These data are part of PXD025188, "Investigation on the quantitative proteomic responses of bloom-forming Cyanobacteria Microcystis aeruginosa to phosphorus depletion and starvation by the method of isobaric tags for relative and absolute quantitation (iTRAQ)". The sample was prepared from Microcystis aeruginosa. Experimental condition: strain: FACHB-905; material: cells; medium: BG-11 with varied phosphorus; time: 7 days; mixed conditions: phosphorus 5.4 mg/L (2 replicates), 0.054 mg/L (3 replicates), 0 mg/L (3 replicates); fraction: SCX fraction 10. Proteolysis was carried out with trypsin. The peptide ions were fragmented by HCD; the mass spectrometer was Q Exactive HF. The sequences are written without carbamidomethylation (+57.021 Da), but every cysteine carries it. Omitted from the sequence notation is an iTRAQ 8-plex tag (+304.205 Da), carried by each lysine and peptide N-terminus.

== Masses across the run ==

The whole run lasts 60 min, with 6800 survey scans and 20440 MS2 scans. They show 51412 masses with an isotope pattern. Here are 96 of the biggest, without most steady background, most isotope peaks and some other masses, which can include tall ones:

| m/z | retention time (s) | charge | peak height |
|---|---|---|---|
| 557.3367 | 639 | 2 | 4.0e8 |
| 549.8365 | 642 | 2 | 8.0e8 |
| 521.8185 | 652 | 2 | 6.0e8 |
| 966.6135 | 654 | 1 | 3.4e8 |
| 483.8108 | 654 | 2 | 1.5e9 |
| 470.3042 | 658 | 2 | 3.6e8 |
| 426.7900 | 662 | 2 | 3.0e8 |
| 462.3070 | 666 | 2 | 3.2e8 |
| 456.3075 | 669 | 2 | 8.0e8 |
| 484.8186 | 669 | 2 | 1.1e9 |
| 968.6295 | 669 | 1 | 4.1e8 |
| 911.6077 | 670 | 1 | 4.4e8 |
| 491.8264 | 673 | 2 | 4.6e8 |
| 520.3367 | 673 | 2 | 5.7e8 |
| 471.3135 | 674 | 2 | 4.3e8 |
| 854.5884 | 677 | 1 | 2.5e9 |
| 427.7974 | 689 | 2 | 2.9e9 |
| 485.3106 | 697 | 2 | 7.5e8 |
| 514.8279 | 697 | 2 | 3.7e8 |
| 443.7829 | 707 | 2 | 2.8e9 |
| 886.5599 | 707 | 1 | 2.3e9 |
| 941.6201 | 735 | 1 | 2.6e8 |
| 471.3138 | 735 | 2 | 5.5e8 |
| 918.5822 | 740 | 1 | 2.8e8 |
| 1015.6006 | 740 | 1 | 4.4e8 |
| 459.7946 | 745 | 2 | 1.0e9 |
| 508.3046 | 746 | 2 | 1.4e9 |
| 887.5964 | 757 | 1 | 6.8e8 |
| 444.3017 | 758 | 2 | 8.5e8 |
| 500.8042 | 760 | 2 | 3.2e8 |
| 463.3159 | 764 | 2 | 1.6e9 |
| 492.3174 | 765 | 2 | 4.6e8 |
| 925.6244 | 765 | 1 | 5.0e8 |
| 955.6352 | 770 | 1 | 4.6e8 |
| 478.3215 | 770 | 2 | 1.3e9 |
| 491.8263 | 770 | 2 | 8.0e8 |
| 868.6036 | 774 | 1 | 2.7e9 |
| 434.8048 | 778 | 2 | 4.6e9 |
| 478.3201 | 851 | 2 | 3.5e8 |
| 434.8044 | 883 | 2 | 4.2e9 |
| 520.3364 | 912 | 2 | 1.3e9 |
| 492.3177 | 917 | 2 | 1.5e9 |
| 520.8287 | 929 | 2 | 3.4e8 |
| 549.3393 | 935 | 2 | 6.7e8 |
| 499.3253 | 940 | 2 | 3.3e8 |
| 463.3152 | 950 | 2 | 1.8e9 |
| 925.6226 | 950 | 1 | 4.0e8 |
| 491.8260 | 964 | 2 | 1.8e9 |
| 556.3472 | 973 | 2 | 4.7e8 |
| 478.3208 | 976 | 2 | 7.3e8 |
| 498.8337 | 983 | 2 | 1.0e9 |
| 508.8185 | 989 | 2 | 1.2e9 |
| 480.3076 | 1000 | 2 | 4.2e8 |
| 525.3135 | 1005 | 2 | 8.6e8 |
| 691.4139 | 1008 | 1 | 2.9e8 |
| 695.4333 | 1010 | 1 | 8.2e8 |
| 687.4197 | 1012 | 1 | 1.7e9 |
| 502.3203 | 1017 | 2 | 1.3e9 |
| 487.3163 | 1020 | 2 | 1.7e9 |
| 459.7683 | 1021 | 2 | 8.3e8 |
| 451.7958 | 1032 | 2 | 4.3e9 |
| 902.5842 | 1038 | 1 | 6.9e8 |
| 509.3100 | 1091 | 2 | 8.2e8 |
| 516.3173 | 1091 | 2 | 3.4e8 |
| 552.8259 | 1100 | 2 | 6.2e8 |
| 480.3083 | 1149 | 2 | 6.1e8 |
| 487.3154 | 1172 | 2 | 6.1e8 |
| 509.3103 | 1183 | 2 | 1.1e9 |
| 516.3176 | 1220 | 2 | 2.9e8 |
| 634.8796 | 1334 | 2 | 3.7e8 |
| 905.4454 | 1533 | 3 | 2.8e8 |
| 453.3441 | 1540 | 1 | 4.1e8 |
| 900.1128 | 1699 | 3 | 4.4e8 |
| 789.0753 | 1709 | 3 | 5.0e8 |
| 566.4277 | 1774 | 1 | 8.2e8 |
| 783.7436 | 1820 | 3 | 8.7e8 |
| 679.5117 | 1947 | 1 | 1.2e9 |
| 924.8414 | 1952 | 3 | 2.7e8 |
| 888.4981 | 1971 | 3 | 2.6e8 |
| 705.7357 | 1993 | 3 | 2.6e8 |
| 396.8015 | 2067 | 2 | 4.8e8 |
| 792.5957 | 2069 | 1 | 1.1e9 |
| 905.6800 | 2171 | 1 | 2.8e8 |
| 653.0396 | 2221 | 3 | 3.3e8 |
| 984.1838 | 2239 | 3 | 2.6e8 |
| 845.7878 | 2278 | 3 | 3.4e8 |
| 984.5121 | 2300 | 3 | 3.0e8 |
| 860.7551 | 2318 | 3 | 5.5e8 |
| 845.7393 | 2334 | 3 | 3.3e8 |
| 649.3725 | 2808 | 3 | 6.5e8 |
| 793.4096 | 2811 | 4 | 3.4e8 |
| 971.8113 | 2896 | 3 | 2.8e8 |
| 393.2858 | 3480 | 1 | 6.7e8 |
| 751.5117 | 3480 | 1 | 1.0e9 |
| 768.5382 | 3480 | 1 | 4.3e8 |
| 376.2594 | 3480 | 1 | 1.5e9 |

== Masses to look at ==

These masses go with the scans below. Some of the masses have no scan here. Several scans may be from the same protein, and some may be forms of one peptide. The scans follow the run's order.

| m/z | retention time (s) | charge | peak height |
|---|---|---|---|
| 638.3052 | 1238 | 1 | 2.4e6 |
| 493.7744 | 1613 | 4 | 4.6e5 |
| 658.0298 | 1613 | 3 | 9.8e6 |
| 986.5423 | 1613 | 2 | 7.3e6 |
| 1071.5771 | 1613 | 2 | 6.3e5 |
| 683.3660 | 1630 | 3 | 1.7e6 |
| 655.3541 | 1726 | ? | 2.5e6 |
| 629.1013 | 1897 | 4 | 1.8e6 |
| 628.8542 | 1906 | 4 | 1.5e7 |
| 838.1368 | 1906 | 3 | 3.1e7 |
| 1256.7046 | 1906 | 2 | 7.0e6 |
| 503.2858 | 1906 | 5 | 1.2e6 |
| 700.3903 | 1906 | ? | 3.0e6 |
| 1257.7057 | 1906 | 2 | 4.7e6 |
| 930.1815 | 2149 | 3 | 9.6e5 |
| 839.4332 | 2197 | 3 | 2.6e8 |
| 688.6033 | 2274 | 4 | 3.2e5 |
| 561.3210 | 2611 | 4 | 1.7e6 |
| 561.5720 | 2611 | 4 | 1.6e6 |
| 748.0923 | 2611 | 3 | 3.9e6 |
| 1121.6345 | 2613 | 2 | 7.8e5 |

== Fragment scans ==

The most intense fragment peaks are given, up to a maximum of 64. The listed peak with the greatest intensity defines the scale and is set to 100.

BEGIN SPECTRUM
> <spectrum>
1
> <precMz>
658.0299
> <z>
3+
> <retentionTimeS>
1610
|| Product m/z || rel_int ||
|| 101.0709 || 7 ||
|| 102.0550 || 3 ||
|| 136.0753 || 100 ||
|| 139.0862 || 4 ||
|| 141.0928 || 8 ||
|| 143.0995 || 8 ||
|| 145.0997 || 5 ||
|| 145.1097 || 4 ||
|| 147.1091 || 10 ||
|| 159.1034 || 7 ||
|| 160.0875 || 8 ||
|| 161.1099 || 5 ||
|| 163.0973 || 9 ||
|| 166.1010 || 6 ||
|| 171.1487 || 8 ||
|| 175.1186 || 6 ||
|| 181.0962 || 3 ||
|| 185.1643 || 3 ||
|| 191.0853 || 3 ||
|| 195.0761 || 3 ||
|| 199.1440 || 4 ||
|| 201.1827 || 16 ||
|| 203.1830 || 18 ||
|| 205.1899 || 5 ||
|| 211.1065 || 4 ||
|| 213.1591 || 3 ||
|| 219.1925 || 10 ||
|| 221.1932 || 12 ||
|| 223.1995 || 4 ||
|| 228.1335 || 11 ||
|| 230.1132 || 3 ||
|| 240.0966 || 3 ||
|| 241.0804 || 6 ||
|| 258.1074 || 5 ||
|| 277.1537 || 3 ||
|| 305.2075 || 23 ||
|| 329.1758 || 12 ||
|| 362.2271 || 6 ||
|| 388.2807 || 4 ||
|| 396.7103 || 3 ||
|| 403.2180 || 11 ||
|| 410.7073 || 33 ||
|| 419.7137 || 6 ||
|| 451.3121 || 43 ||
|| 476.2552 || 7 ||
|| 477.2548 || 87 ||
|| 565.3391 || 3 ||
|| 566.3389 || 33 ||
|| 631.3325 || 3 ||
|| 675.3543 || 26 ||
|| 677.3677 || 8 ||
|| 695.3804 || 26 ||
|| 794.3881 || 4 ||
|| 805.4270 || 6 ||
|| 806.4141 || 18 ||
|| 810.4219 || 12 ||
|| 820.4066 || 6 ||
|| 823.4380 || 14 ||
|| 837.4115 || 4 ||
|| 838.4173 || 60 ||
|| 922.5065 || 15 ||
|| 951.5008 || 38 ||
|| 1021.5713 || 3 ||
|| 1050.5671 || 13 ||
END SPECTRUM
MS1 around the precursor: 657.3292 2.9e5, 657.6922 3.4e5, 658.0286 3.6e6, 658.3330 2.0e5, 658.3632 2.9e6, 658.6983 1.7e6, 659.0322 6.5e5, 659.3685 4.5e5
Interpreted peaks:
| m/z | ion |
|---|---|
| 451.3121 | y1 +K |
| 566.3389 | y2 +D |
| 695.3804 | y3 +E |
| 823.4380 | y4 +Q |
| 922.5065 | y5 +V |
| 1021.5713 | y6 +V |
| 362.2271 | b1 +G |
| 477.2548 | b2 +D |
| 675.3543 | b4 +PT |
| 838.4173 | b5 +Y |
| 951.5008 | b6 +L |
| 1050.5671 | b7 +V |
| 677.3677 | y3-H2O |
| 805.4270 | y4-H2O |
| 806.4141 | y4-NH3 |
| 403.2180 | y4-H2O++ |
| 820.4066 | b5-H2O |
| 810.4219 | a5 |
| 171.1487 | internal-VV-CO |
| 185.1643 | internal-LV-CO |
| 199.1440 | internal-VV |
| 213.1591 | internal-LV |
| 228.1335 | internal-VQ |
| 230.1132 | internal-QE-CO |
| 240.0966 | internal-QE-H2O |
| 258.1074 | internal-QE |
| 277.1537 | internal-YL |
| 101.0709 | immonium Q |
| 102.0550 | immonium E |
| 136.0753 | immonium Y |
| 305.2075 | cleaved tag |
Rank 1: GDPTYLVVQEDK
ID confidence: very strong
From: Cytochrome b6-f complex iron-sulfur subunit (petC, B0JXB7)

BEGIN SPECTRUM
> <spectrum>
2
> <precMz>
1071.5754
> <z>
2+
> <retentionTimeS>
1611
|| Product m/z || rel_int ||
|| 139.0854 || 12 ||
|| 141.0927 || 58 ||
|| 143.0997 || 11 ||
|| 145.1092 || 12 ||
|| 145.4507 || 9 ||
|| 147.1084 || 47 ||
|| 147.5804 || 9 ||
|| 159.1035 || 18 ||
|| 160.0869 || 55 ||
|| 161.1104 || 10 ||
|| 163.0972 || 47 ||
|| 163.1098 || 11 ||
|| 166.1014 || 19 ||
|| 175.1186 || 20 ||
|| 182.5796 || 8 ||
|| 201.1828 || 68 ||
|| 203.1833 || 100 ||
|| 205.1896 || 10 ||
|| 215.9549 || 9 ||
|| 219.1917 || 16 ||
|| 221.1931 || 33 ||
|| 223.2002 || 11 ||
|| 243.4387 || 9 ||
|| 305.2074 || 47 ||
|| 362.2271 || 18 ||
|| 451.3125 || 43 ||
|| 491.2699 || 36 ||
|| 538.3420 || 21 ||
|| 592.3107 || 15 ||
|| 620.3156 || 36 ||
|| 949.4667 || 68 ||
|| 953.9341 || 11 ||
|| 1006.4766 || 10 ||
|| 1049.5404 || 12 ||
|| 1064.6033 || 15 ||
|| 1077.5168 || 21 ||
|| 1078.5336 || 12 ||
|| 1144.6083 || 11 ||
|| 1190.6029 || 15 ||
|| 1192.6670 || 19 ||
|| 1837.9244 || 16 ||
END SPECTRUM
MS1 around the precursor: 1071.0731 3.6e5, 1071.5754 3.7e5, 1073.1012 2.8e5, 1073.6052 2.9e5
Interpreted peaks:
| m/z | ion |
|---|---|
| 451.3125 | y1 +K |
| 538.3420 | y2 +S |
| 1064.6033 | y7 |
| 1192.6670 | y9 +GA |
| 362.2271 | b1 +G |
| 491.2699 | b2 +E |
| 620.3156 | b3 +E |
| 949.4667 | b6 +ITD |
| 1006.4766 | b7 +G |
| 1077.5168 | b8 +A |
| 1190.6029 | b9 +I |
| 592.3107 | a3 |
| 305.2074 | cleaved tag |
Rank 1: GEEITDGAIEGVQSK as its M+1 isotope
ID confidence: very strong
From: Ornithine carbamoyltransferase (argF, B0JGG6)

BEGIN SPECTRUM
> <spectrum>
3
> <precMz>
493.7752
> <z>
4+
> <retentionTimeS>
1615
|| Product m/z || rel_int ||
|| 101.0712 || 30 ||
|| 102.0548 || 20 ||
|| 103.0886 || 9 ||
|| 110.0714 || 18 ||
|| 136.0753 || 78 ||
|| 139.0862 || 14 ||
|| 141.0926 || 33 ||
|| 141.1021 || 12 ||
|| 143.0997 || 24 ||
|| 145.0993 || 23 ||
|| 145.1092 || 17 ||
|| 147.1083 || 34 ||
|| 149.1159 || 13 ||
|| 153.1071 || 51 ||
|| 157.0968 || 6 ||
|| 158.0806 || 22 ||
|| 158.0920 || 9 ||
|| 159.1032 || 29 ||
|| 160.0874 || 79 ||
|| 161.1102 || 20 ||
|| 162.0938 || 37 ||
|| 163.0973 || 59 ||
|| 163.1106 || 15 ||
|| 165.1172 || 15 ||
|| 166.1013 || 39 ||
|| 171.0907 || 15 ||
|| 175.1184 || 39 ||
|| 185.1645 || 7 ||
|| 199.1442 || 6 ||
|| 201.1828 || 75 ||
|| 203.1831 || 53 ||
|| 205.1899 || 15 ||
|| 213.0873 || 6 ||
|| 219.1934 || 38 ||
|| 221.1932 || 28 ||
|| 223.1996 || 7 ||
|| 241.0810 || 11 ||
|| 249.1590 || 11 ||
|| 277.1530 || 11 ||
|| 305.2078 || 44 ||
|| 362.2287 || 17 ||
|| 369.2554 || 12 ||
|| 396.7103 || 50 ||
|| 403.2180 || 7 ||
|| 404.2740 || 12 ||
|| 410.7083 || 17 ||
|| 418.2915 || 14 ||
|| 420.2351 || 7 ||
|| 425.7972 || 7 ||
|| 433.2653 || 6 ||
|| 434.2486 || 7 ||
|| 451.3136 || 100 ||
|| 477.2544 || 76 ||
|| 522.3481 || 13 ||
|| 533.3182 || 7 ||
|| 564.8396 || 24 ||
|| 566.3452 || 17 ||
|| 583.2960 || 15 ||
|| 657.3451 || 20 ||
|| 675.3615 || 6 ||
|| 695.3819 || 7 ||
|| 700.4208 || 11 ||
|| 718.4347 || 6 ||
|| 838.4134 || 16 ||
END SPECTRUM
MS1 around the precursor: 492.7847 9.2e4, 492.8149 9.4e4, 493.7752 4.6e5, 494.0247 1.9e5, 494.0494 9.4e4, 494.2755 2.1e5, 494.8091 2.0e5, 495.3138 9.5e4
The same neutral mass as scan 1, in a different charge state and at about the same time. Shared peaks include scan 1's b1, b2, b4, b5, y1, y2 and y3.
Interpreted peaks:
| m/z | ion |
|---|---|
| 451.3136 | y1 +K |
| 566.3452 | y2 +D |
| 695.3819 | y3 +E |
| 362.2287 | b1 +G |
| 477.2544 | b2 +D |
| 675.3615 | b4 +PT |
| 838.4134 | b5 +Y |
| 403.2180 | y4-H2O++ |
| 657.3451 | b4-H2O |
| 101.0712 | immonium Q |
| 102.0548 | immonium E |
| 136.0753 | immonium Y |
| 305.2078 | cleaved tag |
Rank 1: GDPTYLVVQEDK
ID confidence: very strong
From: Cytochrome b6-f complex iron-sulfur subunit (petC, B0JXB7)

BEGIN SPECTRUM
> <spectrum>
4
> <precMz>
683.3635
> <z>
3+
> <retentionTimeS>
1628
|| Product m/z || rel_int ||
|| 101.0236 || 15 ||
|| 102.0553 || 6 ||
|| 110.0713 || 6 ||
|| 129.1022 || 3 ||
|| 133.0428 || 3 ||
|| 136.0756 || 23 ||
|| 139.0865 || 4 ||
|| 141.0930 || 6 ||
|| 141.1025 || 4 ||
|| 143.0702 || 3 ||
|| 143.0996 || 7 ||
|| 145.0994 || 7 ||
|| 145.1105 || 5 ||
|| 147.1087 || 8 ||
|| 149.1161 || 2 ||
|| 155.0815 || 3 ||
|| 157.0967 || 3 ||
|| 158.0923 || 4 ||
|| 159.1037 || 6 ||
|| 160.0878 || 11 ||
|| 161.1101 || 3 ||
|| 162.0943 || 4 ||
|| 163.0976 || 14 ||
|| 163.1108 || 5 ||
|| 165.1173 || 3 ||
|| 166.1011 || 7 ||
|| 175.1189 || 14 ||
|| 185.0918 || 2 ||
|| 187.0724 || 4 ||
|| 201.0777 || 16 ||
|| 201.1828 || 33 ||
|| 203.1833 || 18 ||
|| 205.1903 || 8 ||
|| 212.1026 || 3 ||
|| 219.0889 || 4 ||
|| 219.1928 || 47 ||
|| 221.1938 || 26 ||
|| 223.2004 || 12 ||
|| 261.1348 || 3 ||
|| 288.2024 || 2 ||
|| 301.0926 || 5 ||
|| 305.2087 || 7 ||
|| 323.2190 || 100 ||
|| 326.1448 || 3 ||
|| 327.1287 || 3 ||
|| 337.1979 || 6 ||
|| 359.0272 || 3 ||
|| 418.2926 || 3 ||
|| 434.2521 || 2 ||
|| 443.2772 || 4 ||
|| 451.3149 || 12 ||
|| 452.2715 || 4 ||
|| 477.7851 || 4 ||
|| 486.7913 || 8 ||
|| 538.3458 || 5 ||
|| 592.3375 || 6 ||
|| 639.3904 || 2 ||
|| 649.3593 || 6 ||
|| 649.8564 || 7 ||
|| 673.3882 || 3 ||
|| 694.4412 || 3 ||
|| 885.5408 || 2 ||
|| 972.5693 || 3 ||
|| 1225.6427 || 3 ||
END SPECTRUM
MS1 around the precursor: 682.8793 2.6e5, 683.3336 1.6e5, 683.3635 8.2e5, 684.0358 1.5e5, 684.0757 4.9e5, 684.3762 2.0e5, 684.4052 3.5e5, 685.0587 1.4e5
Interpreted peaks:
| m/z | ion |
|---|---|
| 451.3149 | y1 +K |
| 538.3458 | y2 +S |
| 694.4412 | y4 +GV |
| 434.2521 | b1 +E |
| 102.0553 | immonium E |
| 133.0428 | immonium C(cam) |
Rank 1: EVATGFECGVGVSK
ID confidence: strong
From: Translation initiation factor IF-2 (infB, B0JU67)

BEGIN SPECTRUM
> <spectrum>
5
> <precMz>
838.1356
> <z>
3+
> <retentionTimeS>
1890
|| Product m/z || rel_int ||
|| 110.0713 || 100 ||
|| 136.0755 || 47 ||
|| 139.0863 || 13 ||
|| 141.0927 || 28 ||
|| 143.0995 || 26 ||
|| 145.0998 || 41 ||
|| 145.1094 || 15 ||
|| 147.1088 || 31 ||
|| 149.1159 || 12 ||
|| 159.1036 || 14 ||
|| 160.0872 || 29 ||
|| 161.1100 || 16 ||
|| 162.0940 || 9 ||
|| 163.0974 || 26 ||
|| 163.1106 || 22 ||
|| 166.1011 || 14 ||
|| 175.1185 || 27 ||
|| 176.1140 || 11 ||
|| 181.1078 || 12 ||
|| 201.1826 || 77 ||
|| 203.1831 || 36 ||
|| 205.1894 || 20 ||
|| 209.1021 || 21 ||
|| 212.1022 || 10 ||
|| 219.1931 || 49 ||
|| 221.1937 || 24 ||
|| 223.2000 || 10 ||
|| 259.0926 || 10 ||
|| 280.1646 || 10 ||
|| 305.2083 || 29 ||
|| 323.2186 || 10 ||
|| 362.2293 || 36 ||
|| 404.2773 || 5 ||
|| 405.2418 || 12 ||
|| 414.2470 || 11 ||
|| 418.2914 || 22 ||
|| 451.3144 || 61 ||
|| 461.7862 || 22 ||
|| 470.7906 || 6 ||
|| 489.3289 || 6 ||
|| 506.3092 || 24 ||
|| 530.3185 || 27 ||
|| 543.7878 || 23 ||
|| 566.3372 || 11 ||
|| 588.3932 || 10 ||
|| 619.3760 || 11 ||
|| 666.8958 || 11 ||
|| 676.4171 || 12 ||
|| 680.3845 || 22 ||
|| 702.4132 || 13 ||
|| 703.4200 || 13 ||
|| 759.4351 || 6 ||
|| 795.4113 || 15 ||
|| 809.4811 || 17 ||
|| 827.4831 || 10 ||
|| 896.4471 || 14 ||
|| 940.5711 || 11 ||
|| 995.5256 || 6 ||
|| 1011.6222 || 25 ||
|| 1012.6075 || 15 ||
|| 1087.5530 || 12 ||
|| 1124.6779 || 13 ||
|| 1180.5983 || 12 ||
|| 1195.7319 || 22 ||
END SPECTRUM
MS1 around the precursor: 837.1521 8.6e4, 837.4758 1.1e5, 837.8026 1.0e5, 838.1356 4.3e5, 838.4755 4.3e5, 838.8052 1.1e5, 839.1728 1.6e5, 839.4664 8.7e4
Interpreted peaks:
| m/z | ion |
|---|---|
| 451.3144 | y1 +K |
| 566.3372 | y2 +D |
| 680.3845 | y3 +N |
| 795.4113 | y4 +D |
| 896.4471 | y5 +T |
| 995.5256 | y6 +V |
| 1180.5983 | y8 +AN |
| 362.2293 | b1 +G |
| 530.3185 | b3 +PA |
| 827.4831 | b6 +PLS |
| 940.5711 | b7 +L |
| 1011.6222 | b8 +A |
| 1124.6779 | b9 +L |
| 1195.7319 | b10 +A |
| 666.8958 | b11++ +H |
| 702.4132 | b12++ +A |
| 759.4351 | b13++ +N |
| 809.4811 | b6-H2O |
| 110.0713 | immonium H |
| 305.2083 | cleaved tag |
Rank 1: GPAPLSLALAHANVTDNDK
ID confidence: very strong
From: Cytochrome b6-f complex iron-sulfur subunit (petC, B0JXB7)

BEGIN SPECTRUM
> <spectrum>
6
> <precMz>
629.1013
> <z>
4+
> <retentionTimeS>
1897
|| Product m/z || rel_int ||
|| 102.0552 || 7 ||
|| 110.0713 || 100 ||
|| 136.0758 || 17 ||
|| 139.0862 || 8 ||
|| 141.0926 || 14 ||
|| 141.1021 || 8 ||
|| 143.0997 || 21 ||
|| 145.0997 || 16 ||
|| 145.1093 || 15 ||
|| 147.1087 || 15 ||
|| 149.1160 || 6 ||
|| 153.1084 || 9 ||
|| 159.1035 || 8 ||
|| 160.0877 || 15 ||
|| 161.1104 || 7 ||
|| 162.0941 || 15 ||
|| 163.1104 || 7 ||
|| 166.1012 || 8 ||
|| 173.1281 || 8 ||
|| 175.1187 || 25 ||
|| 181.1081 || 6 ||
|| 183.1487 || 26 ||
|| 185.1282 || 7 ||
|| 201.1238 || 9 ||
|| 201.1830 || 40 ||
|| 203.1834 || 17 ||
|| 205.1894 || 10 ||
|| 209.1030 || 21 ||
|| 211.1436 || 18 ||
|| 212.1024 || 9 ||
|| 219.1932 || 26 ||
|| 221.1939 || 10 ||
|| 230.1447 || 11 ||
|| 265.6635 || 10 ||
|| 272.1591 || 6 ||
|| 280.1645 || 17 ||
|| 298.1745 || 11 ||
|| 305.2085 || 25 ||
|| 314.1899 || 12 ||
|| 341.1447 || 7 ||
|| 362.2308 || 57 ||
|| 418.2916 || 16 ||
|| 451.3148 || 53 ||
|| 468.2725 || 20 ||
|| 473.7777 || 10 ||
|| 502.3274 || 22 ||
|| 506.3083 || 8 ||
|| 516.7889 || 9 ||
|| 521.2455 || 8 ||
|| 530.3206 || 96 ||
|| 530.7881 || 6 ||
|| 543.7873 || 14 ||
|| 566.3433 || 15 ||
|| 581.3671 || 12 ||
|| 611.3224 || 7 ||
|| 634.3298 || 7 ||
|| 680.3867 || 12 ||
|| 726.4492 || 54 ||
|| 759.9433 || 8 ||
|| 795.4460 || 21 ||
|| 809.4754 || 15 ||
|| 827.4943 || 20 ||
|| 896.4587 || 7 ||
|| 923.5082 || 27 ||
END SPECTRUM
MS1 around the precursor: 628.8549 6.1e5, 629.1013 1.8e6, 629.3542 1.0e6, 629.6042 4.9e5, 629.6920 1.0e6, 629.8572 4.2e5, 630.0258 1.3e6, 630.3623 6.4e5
Interpreted peaks:
| m/z | ion |
|---|---|
| 451.3148 | y1 +K |
| 566.3433 | y2 +D |
| 680.3867 | y3 +N |
| 896.4587 | y5 +TD |
| 362.2308 | b1 +G |
| 530.3206 | b3 +PA |
| 827.4943 | b6 +PLS |
| 809.4754 | b6-H2O |
| 502.3274 | a3 |
| 272.1591 | internal-SLA |
| 280.1645 | internal-PLS-H2O |
| 298.1745 | internal-PLS |
| 110.0713 | immonium H |
| 305.2085 | cleaved tag |
Rank 1: GPAPLSLALAHANVTDNDK as its M+1 isotope
ID confidence: moderate
Lower-ranked matches: GPAPLSLALAHAN(+0.98)VTDNDK (very weak)
The 1 Da shift has two readings: isotope or deamidation.
From: Cytochrome b6-f complex iron-sulfur subunit (petC, B0JXB7)

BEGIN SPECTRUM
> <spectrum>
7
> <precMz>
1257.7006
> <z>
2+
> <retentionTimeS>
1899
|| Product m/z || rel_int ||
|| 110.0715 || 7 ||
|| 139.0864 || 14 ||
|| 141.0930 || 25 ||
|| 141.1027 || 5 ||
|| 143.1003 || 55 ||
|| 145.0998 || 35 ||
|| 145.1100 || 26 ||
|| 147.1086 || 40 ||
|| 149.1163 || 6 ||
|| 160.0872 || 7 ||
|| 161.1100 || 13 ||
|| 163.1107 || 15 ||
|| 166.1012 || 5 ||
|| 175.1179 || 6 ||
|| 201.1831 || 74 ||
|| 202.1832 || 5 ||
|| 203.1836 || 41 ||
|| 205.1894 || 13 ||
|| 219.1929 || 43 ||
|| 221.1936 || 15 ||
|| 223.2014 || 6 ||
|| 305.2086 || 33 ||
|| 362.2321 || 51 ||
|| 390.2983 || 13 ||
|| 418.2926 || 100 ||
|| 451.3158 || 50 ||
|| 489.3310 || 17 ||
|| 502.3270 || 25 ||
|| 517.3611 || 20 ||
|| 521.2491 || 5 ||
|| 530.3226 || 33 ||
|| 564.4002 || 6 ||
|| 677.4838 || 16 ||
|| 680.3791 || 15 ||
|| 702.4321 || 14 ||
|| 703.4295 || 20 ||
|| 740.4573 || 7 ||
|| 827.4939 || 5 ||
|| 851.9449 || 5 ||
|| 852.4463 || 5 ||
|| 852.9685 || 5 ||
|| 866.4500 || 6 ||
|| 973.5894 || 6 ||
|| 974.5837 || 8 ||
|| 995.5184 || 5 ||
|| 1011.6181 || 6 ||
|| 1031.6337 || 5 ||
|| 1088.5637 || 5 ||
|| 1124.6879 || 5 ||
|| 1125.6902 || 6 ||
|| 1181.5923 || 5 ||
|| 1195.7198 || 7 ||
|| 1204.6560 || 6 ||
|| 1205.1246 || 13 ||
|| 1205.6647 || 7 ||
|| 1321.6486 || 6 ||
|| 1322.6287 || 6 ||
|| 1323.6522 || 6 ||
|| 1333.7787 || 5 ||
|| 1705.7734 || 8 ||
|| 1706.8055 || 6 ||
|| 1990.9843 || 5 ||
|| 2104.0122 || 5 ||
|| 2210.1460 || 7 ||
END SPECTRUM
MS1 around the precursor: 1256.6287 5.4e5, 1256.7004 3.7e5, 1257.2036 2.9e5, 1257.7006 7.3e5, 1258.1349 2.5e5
Interpreted peaks:
| m/z | ion |
|---|---|
| 451.3158 | y1 +K |
| 680.3791 | y3 +ND |
| 995.5184 | y6 +VTD |
| 1181.5923 | y8 +AN(+0.98) |
| 362.2321 | b1 +G |
| 530.3226 | b3 +PA |
| 740.4573 | b5 +PL |
| 827.4939 | b6 +S |
| 1011.6181 | b8 +LA |
| 1124.6879 | b9 +L |
| 1195.7198 | b10 +A |
| 702.4321 | b12++ +HA |
| 502.3270 | a3 |
| 110.0715 | immonium H |
| 305.2086 | cleaved tag |
| 1125.6902 | b9 M+1 |
Rank 1: GPAPLSLALAHAN(+0.98)VTDNDK as its M+1 isotope
ID confidence: weak
Lower-ranked matches: GPAPLSLALAHANVTDNDK as its M+2 isotope (weak)
The 1 Da shift has two readings: isotope or deamidation.
From: Cytochrome b6-f complex iron-sulfur subunit (petC, B0JXB7)

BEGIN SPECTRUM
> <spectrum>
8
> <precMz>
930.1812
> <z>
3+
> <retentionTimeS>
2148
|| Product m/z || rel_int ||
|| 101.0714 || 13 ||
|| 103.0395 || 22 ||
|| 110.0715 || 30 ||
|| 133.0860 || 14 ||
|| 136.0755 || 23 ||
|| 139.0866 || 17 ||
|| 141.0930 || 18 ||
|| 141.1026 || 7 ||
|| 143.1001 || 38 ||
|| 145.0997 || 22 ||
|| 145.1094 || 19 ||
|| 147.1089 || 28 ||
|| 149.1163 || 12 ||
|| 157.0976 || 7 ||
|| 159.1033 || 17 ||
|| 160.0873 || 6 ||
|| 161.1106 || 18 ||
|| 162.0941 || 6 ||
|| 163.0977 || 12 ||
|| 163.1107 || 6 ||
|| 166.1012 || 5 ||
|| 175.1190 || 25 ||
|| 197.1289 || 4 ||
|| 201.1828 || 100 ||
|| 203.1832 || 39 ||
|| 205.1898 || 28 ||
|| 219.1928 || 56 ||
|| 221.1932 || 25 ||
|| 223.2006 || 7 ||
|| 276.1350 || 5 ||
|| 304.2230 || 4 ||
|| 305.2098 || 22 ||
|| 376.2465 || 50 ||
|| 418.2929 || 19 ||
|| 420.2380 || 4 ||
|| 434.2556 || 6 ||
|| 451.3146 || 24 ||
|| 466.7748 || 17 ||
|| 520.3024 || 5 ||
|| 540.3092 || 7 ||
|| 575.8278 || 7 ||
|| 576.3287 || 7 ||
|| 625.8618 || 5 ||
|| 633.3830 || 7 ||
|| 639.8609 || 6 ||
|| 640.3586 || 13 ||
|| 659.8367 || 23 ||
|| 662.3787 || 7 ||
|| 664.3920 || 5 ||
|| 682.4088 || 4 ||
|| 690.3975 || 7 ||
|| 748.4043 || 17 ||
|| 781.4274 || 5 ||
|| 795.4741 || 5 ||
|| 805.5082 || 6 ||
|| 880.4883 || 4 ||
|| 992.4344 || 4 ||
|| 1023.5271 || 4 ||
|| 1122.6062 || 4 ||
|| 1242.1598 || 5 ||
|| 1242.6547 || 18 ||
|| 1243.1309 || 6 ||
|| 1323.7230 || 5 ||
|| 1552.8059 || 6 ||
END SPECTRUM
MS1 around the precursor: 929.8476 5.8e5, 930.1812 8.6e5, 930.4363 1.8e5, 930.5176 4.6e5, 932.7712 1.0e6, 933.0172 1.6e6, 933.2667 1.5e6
Interpreted peaks:
| m/z | ion |
|---|---|
| 451.3146 | y1 +K |
| 781.4274 | y4 +SQD |
| 418.2929 | b1 +L |
| 682.4088 | b3 +YT |
| 466.7748 | b5++ +IH |
| 540.3092 | b6++ +F |
| 575.8278 | b7++ +A |
| 639.8609 | b8++ +Q |
| 664.3920 | b3-H2O |
| 101.0714 | immonium Q |
| 110.0715 | immonium H |
| 136.0755 | immonium Y |
| 305.2098 | cleaved tag |
| 576.3287 | b7++ M+1 |
| 640.3586 | b8++ M+1 |
Rank 1: LYTIHFAQVM(+15.99)PATIVSQDK as its M+2 isotope
ID confidence: strong
From: Glutathione synthetase (gshB, B0JQ90)

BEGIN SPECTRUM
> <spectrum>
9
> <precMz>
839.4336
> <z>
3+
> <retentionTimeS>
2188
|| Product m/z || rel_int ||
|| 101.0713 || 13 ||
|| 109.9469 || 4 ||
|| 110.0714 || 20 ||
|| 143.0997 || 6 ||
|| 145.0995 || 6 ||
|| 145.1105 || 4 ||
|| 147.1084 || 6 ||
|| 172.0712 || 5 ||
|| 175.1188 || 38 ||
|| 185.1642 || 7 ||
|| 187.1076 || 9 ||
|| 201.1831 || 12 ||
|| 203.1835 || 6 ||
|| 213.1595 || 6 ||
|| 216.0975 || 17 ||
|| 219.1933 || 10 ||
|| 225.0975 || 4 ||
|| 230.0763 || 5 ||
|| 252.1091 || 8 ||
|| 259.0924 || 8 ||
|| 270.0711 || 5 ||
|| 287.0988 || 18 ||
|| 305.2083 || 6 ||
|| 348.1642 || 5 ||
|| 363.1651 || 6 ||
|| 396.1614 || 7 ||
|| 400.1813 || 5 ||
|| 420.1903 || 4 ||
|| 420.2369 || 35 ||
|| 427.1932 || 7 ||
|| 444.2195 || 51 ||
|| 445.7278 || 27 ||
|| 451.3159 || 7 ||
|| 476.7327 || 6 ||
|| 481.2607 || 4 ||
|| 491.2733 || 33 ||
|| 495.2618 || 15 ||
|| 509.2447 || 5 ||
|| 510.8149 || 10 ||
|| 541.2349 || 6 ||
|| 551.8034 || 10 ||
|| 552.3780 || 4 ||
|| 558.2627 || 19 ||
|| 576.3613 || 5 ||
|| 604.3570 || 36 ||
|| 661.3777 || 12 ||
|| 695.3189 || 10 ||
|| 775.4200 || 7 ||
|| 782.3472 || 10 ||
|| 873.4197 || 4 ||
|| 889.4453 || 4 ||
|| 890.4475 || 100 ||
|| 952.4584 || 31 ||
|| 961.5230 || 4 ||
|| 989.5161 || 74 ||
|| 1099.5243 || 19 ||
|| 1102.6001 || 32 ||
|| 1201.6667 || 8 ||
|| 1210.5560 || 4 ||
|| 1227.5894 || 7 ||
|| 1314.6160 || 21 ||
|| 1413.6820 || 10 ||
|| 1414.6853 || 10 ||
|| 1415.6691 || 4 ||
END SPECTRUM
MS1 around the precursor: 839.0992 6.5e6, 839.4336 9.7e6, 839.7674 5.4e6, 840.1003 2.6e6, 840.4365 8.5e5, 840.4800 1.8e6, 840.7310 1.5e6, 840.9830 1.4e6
Interpreted peaks:
| m/z | ion |
|---|---|
| 175.1188 | y1 +R |
| 420.2369 | b1 +D |
| 491.2733 | b2 +A |
| 604.3570 | b3 +L |
| 661.3777 | b4 +G |
| 775.4200 | b5 +N |
| 890.4475 | b6 +D |
| 989.5161 | b7 +V |
| 1102.6001 | b8 +I |
| 1201.6667 | b9 +V |
| 420.1903 | y8-H2O++ |
| 952.4584 | y9-H2O |
| 476.7327 | y9-H2O++ |
| 1099.5243 | y10-H2O |
| 1210.5560 | y11-H2O |
| 873.4197 | b6-NH3 |
| 576.3613 | a3 |
| 961.5230 | a7 |
| 172.0712 | internal-GN |
| 185.1642 | internal-VI-CO |
| 187.1076 | internal-VS |
| 213.1595 | internal-VI |
| 225.0975 | internal-SH |
| 230.0763 | internal-ND |
| 252.1091 | internal-HN |
| 287.0988 | internal-GND |
| 400.1813 | internal-LGND |
| 110.0714 | immonium H |
| 305.2083 | cleaved tag |
Rank 1: DALGNDVIVSQ(-17.03)FLTSHNAGDR
ID confidence: very weak
Lower-ranked matches: DALGNDVIVSQFLTSHN(-17.03)AGDR (very weak)
The doubt is over which residue is modified.
From: Cytochrome b6-f complex iron-sulfur subunit (petC, B0JXB7), if the peptide is right

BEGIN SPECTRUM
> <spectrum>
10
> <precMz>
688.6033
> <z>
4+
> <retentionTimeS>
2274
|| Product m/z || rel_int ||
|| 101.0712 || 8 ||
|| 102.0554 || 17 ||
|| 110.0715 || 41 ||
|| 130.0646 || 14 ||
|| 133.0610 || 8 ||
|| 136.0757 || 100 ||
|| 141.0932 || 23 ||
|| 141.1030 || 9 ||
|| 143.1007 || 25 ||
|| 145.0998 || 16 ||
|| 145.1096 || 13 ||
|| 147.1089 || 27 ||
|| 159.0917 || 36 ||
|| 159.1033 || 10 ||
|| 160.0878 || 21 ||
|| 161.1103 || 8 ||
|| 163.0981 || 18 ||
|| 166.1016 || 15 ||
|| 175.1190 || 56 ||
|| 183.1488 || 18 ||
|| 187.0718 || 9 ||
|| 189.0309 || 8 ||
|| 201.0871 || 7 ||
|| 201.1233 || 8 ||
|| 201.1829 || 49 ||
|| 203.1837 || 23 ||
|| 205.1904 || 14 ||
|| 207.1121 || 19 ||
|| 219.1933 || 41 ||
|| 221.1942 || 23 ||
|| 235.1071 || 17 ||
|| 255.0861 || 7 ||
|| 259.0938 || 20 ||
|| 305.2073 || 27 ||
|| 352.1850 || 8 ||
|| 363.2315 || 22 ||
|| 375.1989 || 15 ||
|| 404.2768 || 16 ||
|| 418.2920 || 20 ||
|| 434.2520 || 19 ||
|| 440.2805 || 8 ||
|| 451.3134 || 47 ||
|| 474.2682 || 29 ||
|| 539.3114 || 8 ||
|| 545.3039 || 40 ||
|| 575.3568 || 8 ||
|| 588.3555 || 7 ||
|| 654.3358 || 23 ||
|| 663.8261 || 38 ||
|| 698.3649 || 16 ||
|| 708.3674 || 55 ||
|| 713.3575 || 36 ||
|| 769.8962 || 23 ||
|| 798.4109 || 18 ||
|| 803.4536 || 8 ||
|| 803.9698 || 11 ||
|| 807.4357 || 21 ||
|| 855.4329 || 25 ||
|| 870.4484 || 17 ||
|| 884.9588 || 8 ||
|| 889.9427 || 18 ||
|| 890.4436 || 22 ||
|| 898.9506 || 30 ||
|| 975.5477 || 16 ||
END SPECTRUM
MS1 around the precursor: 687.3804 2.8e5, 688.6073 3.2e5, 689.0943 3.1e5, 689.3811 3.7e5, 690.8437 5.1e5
Interpreted peaks:
| m/z | ion |
|---|---|
| 175.1190 | y1 +R |
| 375.1989 | y3 +AE |
| 474.2682 | y4 +V |
| 545.3039 | y5 +A |
| 708.3674 | y6 +Y |
| 807.4357 | y7 +V |
| 434.2520 | b1 +E |
| 663.8261 | b8++ |
| 713.3575 | b9++ +V |
| 769.8962 | b10++ +I |
| 798.4109 | b11++ +G |
| 855.4329 | b12++ +N |
| 898.9506 | b13++ +S |
| 654.3358 | y12-H2O++ |
| 889.9427 | b13-H2O++ |
| 890.4436 | b13-NH3++ |
| 201.0871 | internal-AE |
| 201.1233 | internal-LS |
| 207.1121 | internal-SF-CO |
| 235.1071 | internal-SF |
| 102.0554 | immonium E |
| 136.0757 | immonium Y |
Rank 1: ELSEDRYEVIGNSFVYAVAER as its M+1 isotope
ID confidence: very strong
From: Rho termination factor-like N-terminal domain-containing protein (MAE_42910, B0JSF5)

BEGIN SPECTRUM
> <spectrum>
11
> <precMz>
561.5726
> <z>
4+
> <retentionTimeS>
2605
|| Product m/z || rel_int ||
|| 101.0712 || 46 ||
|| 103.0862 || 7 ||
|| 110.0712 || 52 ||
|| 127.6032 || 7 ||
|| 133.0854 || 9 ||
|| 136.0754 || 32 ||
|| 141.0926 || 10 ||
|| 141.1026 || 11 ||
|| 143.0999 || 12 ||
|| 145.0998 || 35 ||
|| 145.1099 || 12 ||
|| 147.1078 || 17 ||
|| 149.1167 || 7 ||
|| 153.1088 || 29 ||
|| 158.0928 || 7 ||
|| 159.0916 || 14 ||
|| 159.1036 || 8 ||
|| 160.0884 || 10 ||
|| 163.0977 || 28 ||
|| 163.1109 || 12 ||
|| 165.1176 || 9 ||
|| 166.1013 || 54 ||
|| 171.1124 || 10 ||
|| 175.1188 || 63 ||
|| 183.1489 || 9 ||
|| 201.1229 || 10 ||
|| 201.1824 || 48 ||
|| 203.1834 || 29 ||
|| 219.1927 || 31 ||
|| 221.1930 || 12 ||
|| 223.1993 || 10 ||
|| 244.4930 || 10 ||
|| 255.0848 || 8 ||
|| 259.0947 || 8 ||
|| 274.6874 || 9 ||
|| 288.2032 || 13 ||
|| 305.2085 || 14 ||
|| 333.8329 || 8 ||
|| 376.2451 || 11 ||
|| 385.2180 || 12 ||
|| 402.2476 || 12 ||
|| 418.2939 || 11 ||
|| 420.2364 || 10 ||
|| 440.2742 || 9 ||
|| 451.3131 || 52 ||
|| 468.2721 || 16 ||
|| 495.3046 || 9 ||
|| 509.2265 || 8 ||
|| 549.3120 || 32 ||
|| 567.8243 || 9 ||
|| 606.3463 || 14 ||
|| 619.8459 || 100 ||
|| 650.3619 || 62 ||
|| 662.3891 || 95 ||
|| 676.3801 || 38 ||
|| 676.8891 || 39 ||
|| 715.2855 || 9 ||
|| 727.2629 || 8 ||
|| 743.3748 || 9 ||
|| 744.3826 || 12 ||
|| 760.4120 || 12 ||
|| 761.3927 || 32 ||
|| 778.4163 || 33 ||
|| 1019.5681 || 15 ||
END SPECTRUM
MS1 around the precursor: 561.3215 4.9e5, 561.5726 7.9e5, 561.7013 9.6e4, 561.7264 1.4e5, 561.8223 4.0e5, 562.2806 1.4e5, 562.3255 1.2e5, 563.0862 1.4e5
Interpreted peaks:
| m/z | ion |
|---|---|
| 175.1188 | y1 +R |
| 288.2032 | y2 +L |
| 402.2476 | y3 +N |
| 549.3120 | y4 +F |
| 650.3619 | y5 +T |
| 778.4163 | y6 +Q |
| 468.2721 | b1 +Y |
| 744.3826 | b3 +FE |
| 619.8459 | b8++ |
| 676.3801 | b9++ +I |
| 158.0928 | y1-NH3 |
| 385.2180 | y3-NH3 |
| 760.4120 | y6-H2O |
| 761.3927 | y6-NH3 |
| 606.3463 | y11-H2O++ |
| 440.2742 | a1 |
| 101.0712 | immonium Q |
| 136.0754 | immonium Y |
Rank 1: YFELRPAGIIQTFNLR as its M+1 isotope
ID confidence: very strong
From: S-adenosylmethionine synthase (metK, B0JUH1)

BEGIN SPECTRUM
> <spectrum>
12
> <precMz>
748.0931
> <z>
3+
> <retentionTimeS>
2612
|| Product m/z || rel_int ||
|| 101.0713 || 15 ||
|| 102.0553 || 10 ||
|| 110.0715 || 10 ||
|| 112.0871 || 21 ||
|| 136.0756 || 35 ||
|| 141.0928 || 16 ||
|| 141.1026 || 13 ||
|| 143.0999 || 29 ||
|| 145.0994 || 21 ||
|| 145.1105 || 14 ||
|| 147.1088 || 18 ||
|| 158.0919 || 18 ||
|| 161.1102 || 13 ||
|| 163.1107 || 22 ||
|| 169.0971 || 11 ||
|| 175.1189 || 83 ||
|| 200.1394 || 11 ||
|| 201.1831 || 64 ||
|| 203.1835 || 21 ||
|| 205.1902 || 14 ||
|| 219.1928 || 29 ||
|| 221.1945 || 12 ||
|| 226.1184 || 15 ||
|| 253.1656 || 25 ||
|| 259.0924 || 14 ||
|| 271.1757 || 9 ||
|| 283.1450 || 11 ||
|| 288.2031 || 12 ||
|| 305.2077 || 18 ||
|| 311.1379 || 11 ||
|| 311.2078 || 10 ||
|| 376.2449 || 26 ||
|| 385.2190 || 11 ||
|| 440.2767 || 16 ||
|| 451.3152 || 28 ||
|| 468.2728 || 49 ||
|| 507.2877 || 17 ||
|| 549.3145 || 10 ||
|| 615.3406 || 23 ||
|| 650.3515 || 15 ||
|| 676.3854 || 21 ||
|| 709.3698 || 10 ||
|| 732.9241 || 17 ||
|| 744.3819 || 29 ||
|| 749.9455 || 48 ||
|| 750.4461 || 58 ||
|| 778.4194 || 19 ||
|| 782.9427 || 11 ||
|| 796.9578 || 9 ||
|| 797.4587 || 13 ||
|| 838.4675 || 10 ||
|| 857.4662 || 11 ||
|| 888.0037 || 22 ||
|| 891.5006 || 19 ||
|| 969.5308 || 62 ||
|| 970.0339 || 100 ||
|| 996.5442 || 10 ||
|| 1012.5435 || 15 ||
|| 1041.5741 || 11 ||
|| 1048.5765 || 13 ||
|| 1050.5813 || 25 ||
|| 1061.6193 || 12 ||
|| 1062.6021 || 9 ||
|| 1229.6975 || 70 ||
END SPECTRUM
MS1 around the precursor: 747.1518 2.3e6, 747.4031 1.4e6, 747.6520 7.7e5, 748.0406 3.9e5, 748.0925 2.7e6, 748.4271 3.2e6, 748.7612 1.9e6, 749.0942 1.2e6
Interpreted peaks:
| m/z | ion |
|---|---|
| 175.1189 | y1 +R |
| 288.2031 | y2 +L |
| 549.3145 | y4 +FN |
| 650.3515 | y5 +T |
| 778.4194 | y6 +Q |
| 891.5006 | y7 +I |
| 1061.6193 | y9 +GI |
| 1229.6975 | y11 +PA |
| 749.9455 | y13++ +LR |
| 888.0037 | y15++ +FE |
| 468.2728 | b1 +Y |
| 615.3406 | b2 +F |
| 744.3819 | b3 +E |
| 857.4662 | b4 +L |
| 507.2877 | b5++ +R |
| 676.3854 | b9++ |
| 732.9241 | b10++ +I |
| 796.9578 | b11++ +Q |
| 158.0919 | y1-NH3 |
| 271.1757 | y2-NH3 |
| 385.2190 | y3-NH3 |
| 996.5442 | b5-NH3 |
| 838.4675 | b12-H2O++ |
| 969.5308 | b14-NH3++ |
| 440.2767 | a1 |
| 141.1026 | internal-PA-CO |
| 169.0971 | internal-PA |
| 226.1184 | internal-PAG |
| 101.0713 | immonium Q |
| 102.0553 | immonium E |
| 112.0871 | immonium R-NH3 |
| 136.0756 | immonium Y |
| 750.4461 | y13++ M+1 |
| 797.4587 | b11++ M+1 |
| 970.0339 | b14-NH3++ M+1 |
Rank 1: YFELRPAGIIQTFNLR
ID confidence: very strong
From: S-adenosylmethionine synthase (metK, B0JUH1)

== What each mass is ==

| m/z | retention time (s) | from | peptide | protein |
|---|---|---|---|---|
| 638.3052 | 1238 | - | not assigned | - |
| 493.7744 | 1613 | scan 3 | GDPTYLVVQEDK | petC |
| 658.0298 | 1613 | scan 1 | GDPTYLVVQEDK | petC |
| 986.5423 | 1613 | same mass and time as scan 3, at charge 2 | GDPTYLVVQEDK | petC |
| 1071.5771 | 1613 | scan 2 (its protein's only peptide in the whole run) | GEEITDGAIEGVQSK as its M+1 isotope | argF (rests on one peptide) |
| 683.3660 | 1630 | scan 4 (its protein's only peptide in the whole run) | EVATGFECGVGVSK | infB (rests on one peptide) |
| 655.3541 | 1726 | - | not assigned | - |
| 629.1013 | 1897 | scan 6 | GPAPLSLALAHANVTDNDK as its M+1 isotope (uncertain) | petC |
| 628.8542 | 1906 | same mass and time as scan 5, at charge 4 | GPAPLSLALAHANVTDNDK | petC |
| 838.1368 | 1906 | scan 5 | GPAPLSLALAHANVTDNDK | petC |
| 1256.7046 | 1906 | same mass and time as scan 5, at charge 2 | GPAPLSLALAHANVTDNDK | petC |
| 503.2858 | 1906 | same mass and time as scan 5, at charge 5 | GPAPLSLALAHANVTDNDK | petC |
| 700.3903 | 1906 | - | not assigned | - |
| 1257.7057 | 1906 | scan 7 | GPAPLSLALAHAN(+0.98)VTDNDK as its M+1 isotope (uncertain) | petC |
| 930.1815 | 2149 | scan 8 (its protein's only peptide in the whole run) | LYTIHFAQVM(+15.99)PATIVSQDK as its M+2 isotope | gshB (rests on one peptide) |
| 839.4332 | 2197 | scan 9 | DALGNDVIVSQ(-17.03)FLTSHNAGDR (only a guess) | petC, if the peptide is right |
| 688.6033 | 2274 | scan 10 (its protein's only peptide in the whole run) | ELSEDRYEVIGNSFVYAVAER as its M+1 isotope | Rho termination factor-like N-terminal domain-containing protein (B0JSF5) (rests on one peptide) |
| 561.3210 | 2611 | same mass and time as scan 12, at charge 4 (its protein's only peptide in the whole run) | YFELRPAGIIQTFNLR | metK (rests on one peptide) |
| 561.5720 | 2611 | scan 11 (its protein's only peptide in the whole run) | YFELRPAGIIQTFNLR as its M+1 isotope | metK (rests on one peptide) |
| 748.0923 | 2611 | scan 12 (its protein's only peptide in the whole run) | YFELRPAGIIQTFNLR | metK (rests on one peptide) |
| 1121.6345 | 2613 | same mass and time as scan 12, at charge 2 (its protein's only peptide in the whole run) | YFELRPAGIIQTFNLR | metK (rests on one peptide) |

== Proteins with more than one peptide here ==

- Scans 1, 3, 5, 6 and 7: 2 peptides of Cytochrome b6-f complex iron-sulfur subunit (petC, B0JXB7). These scans cover residues 85-96 and 141-159 of its 179 residues. Scan 9 may belong here too.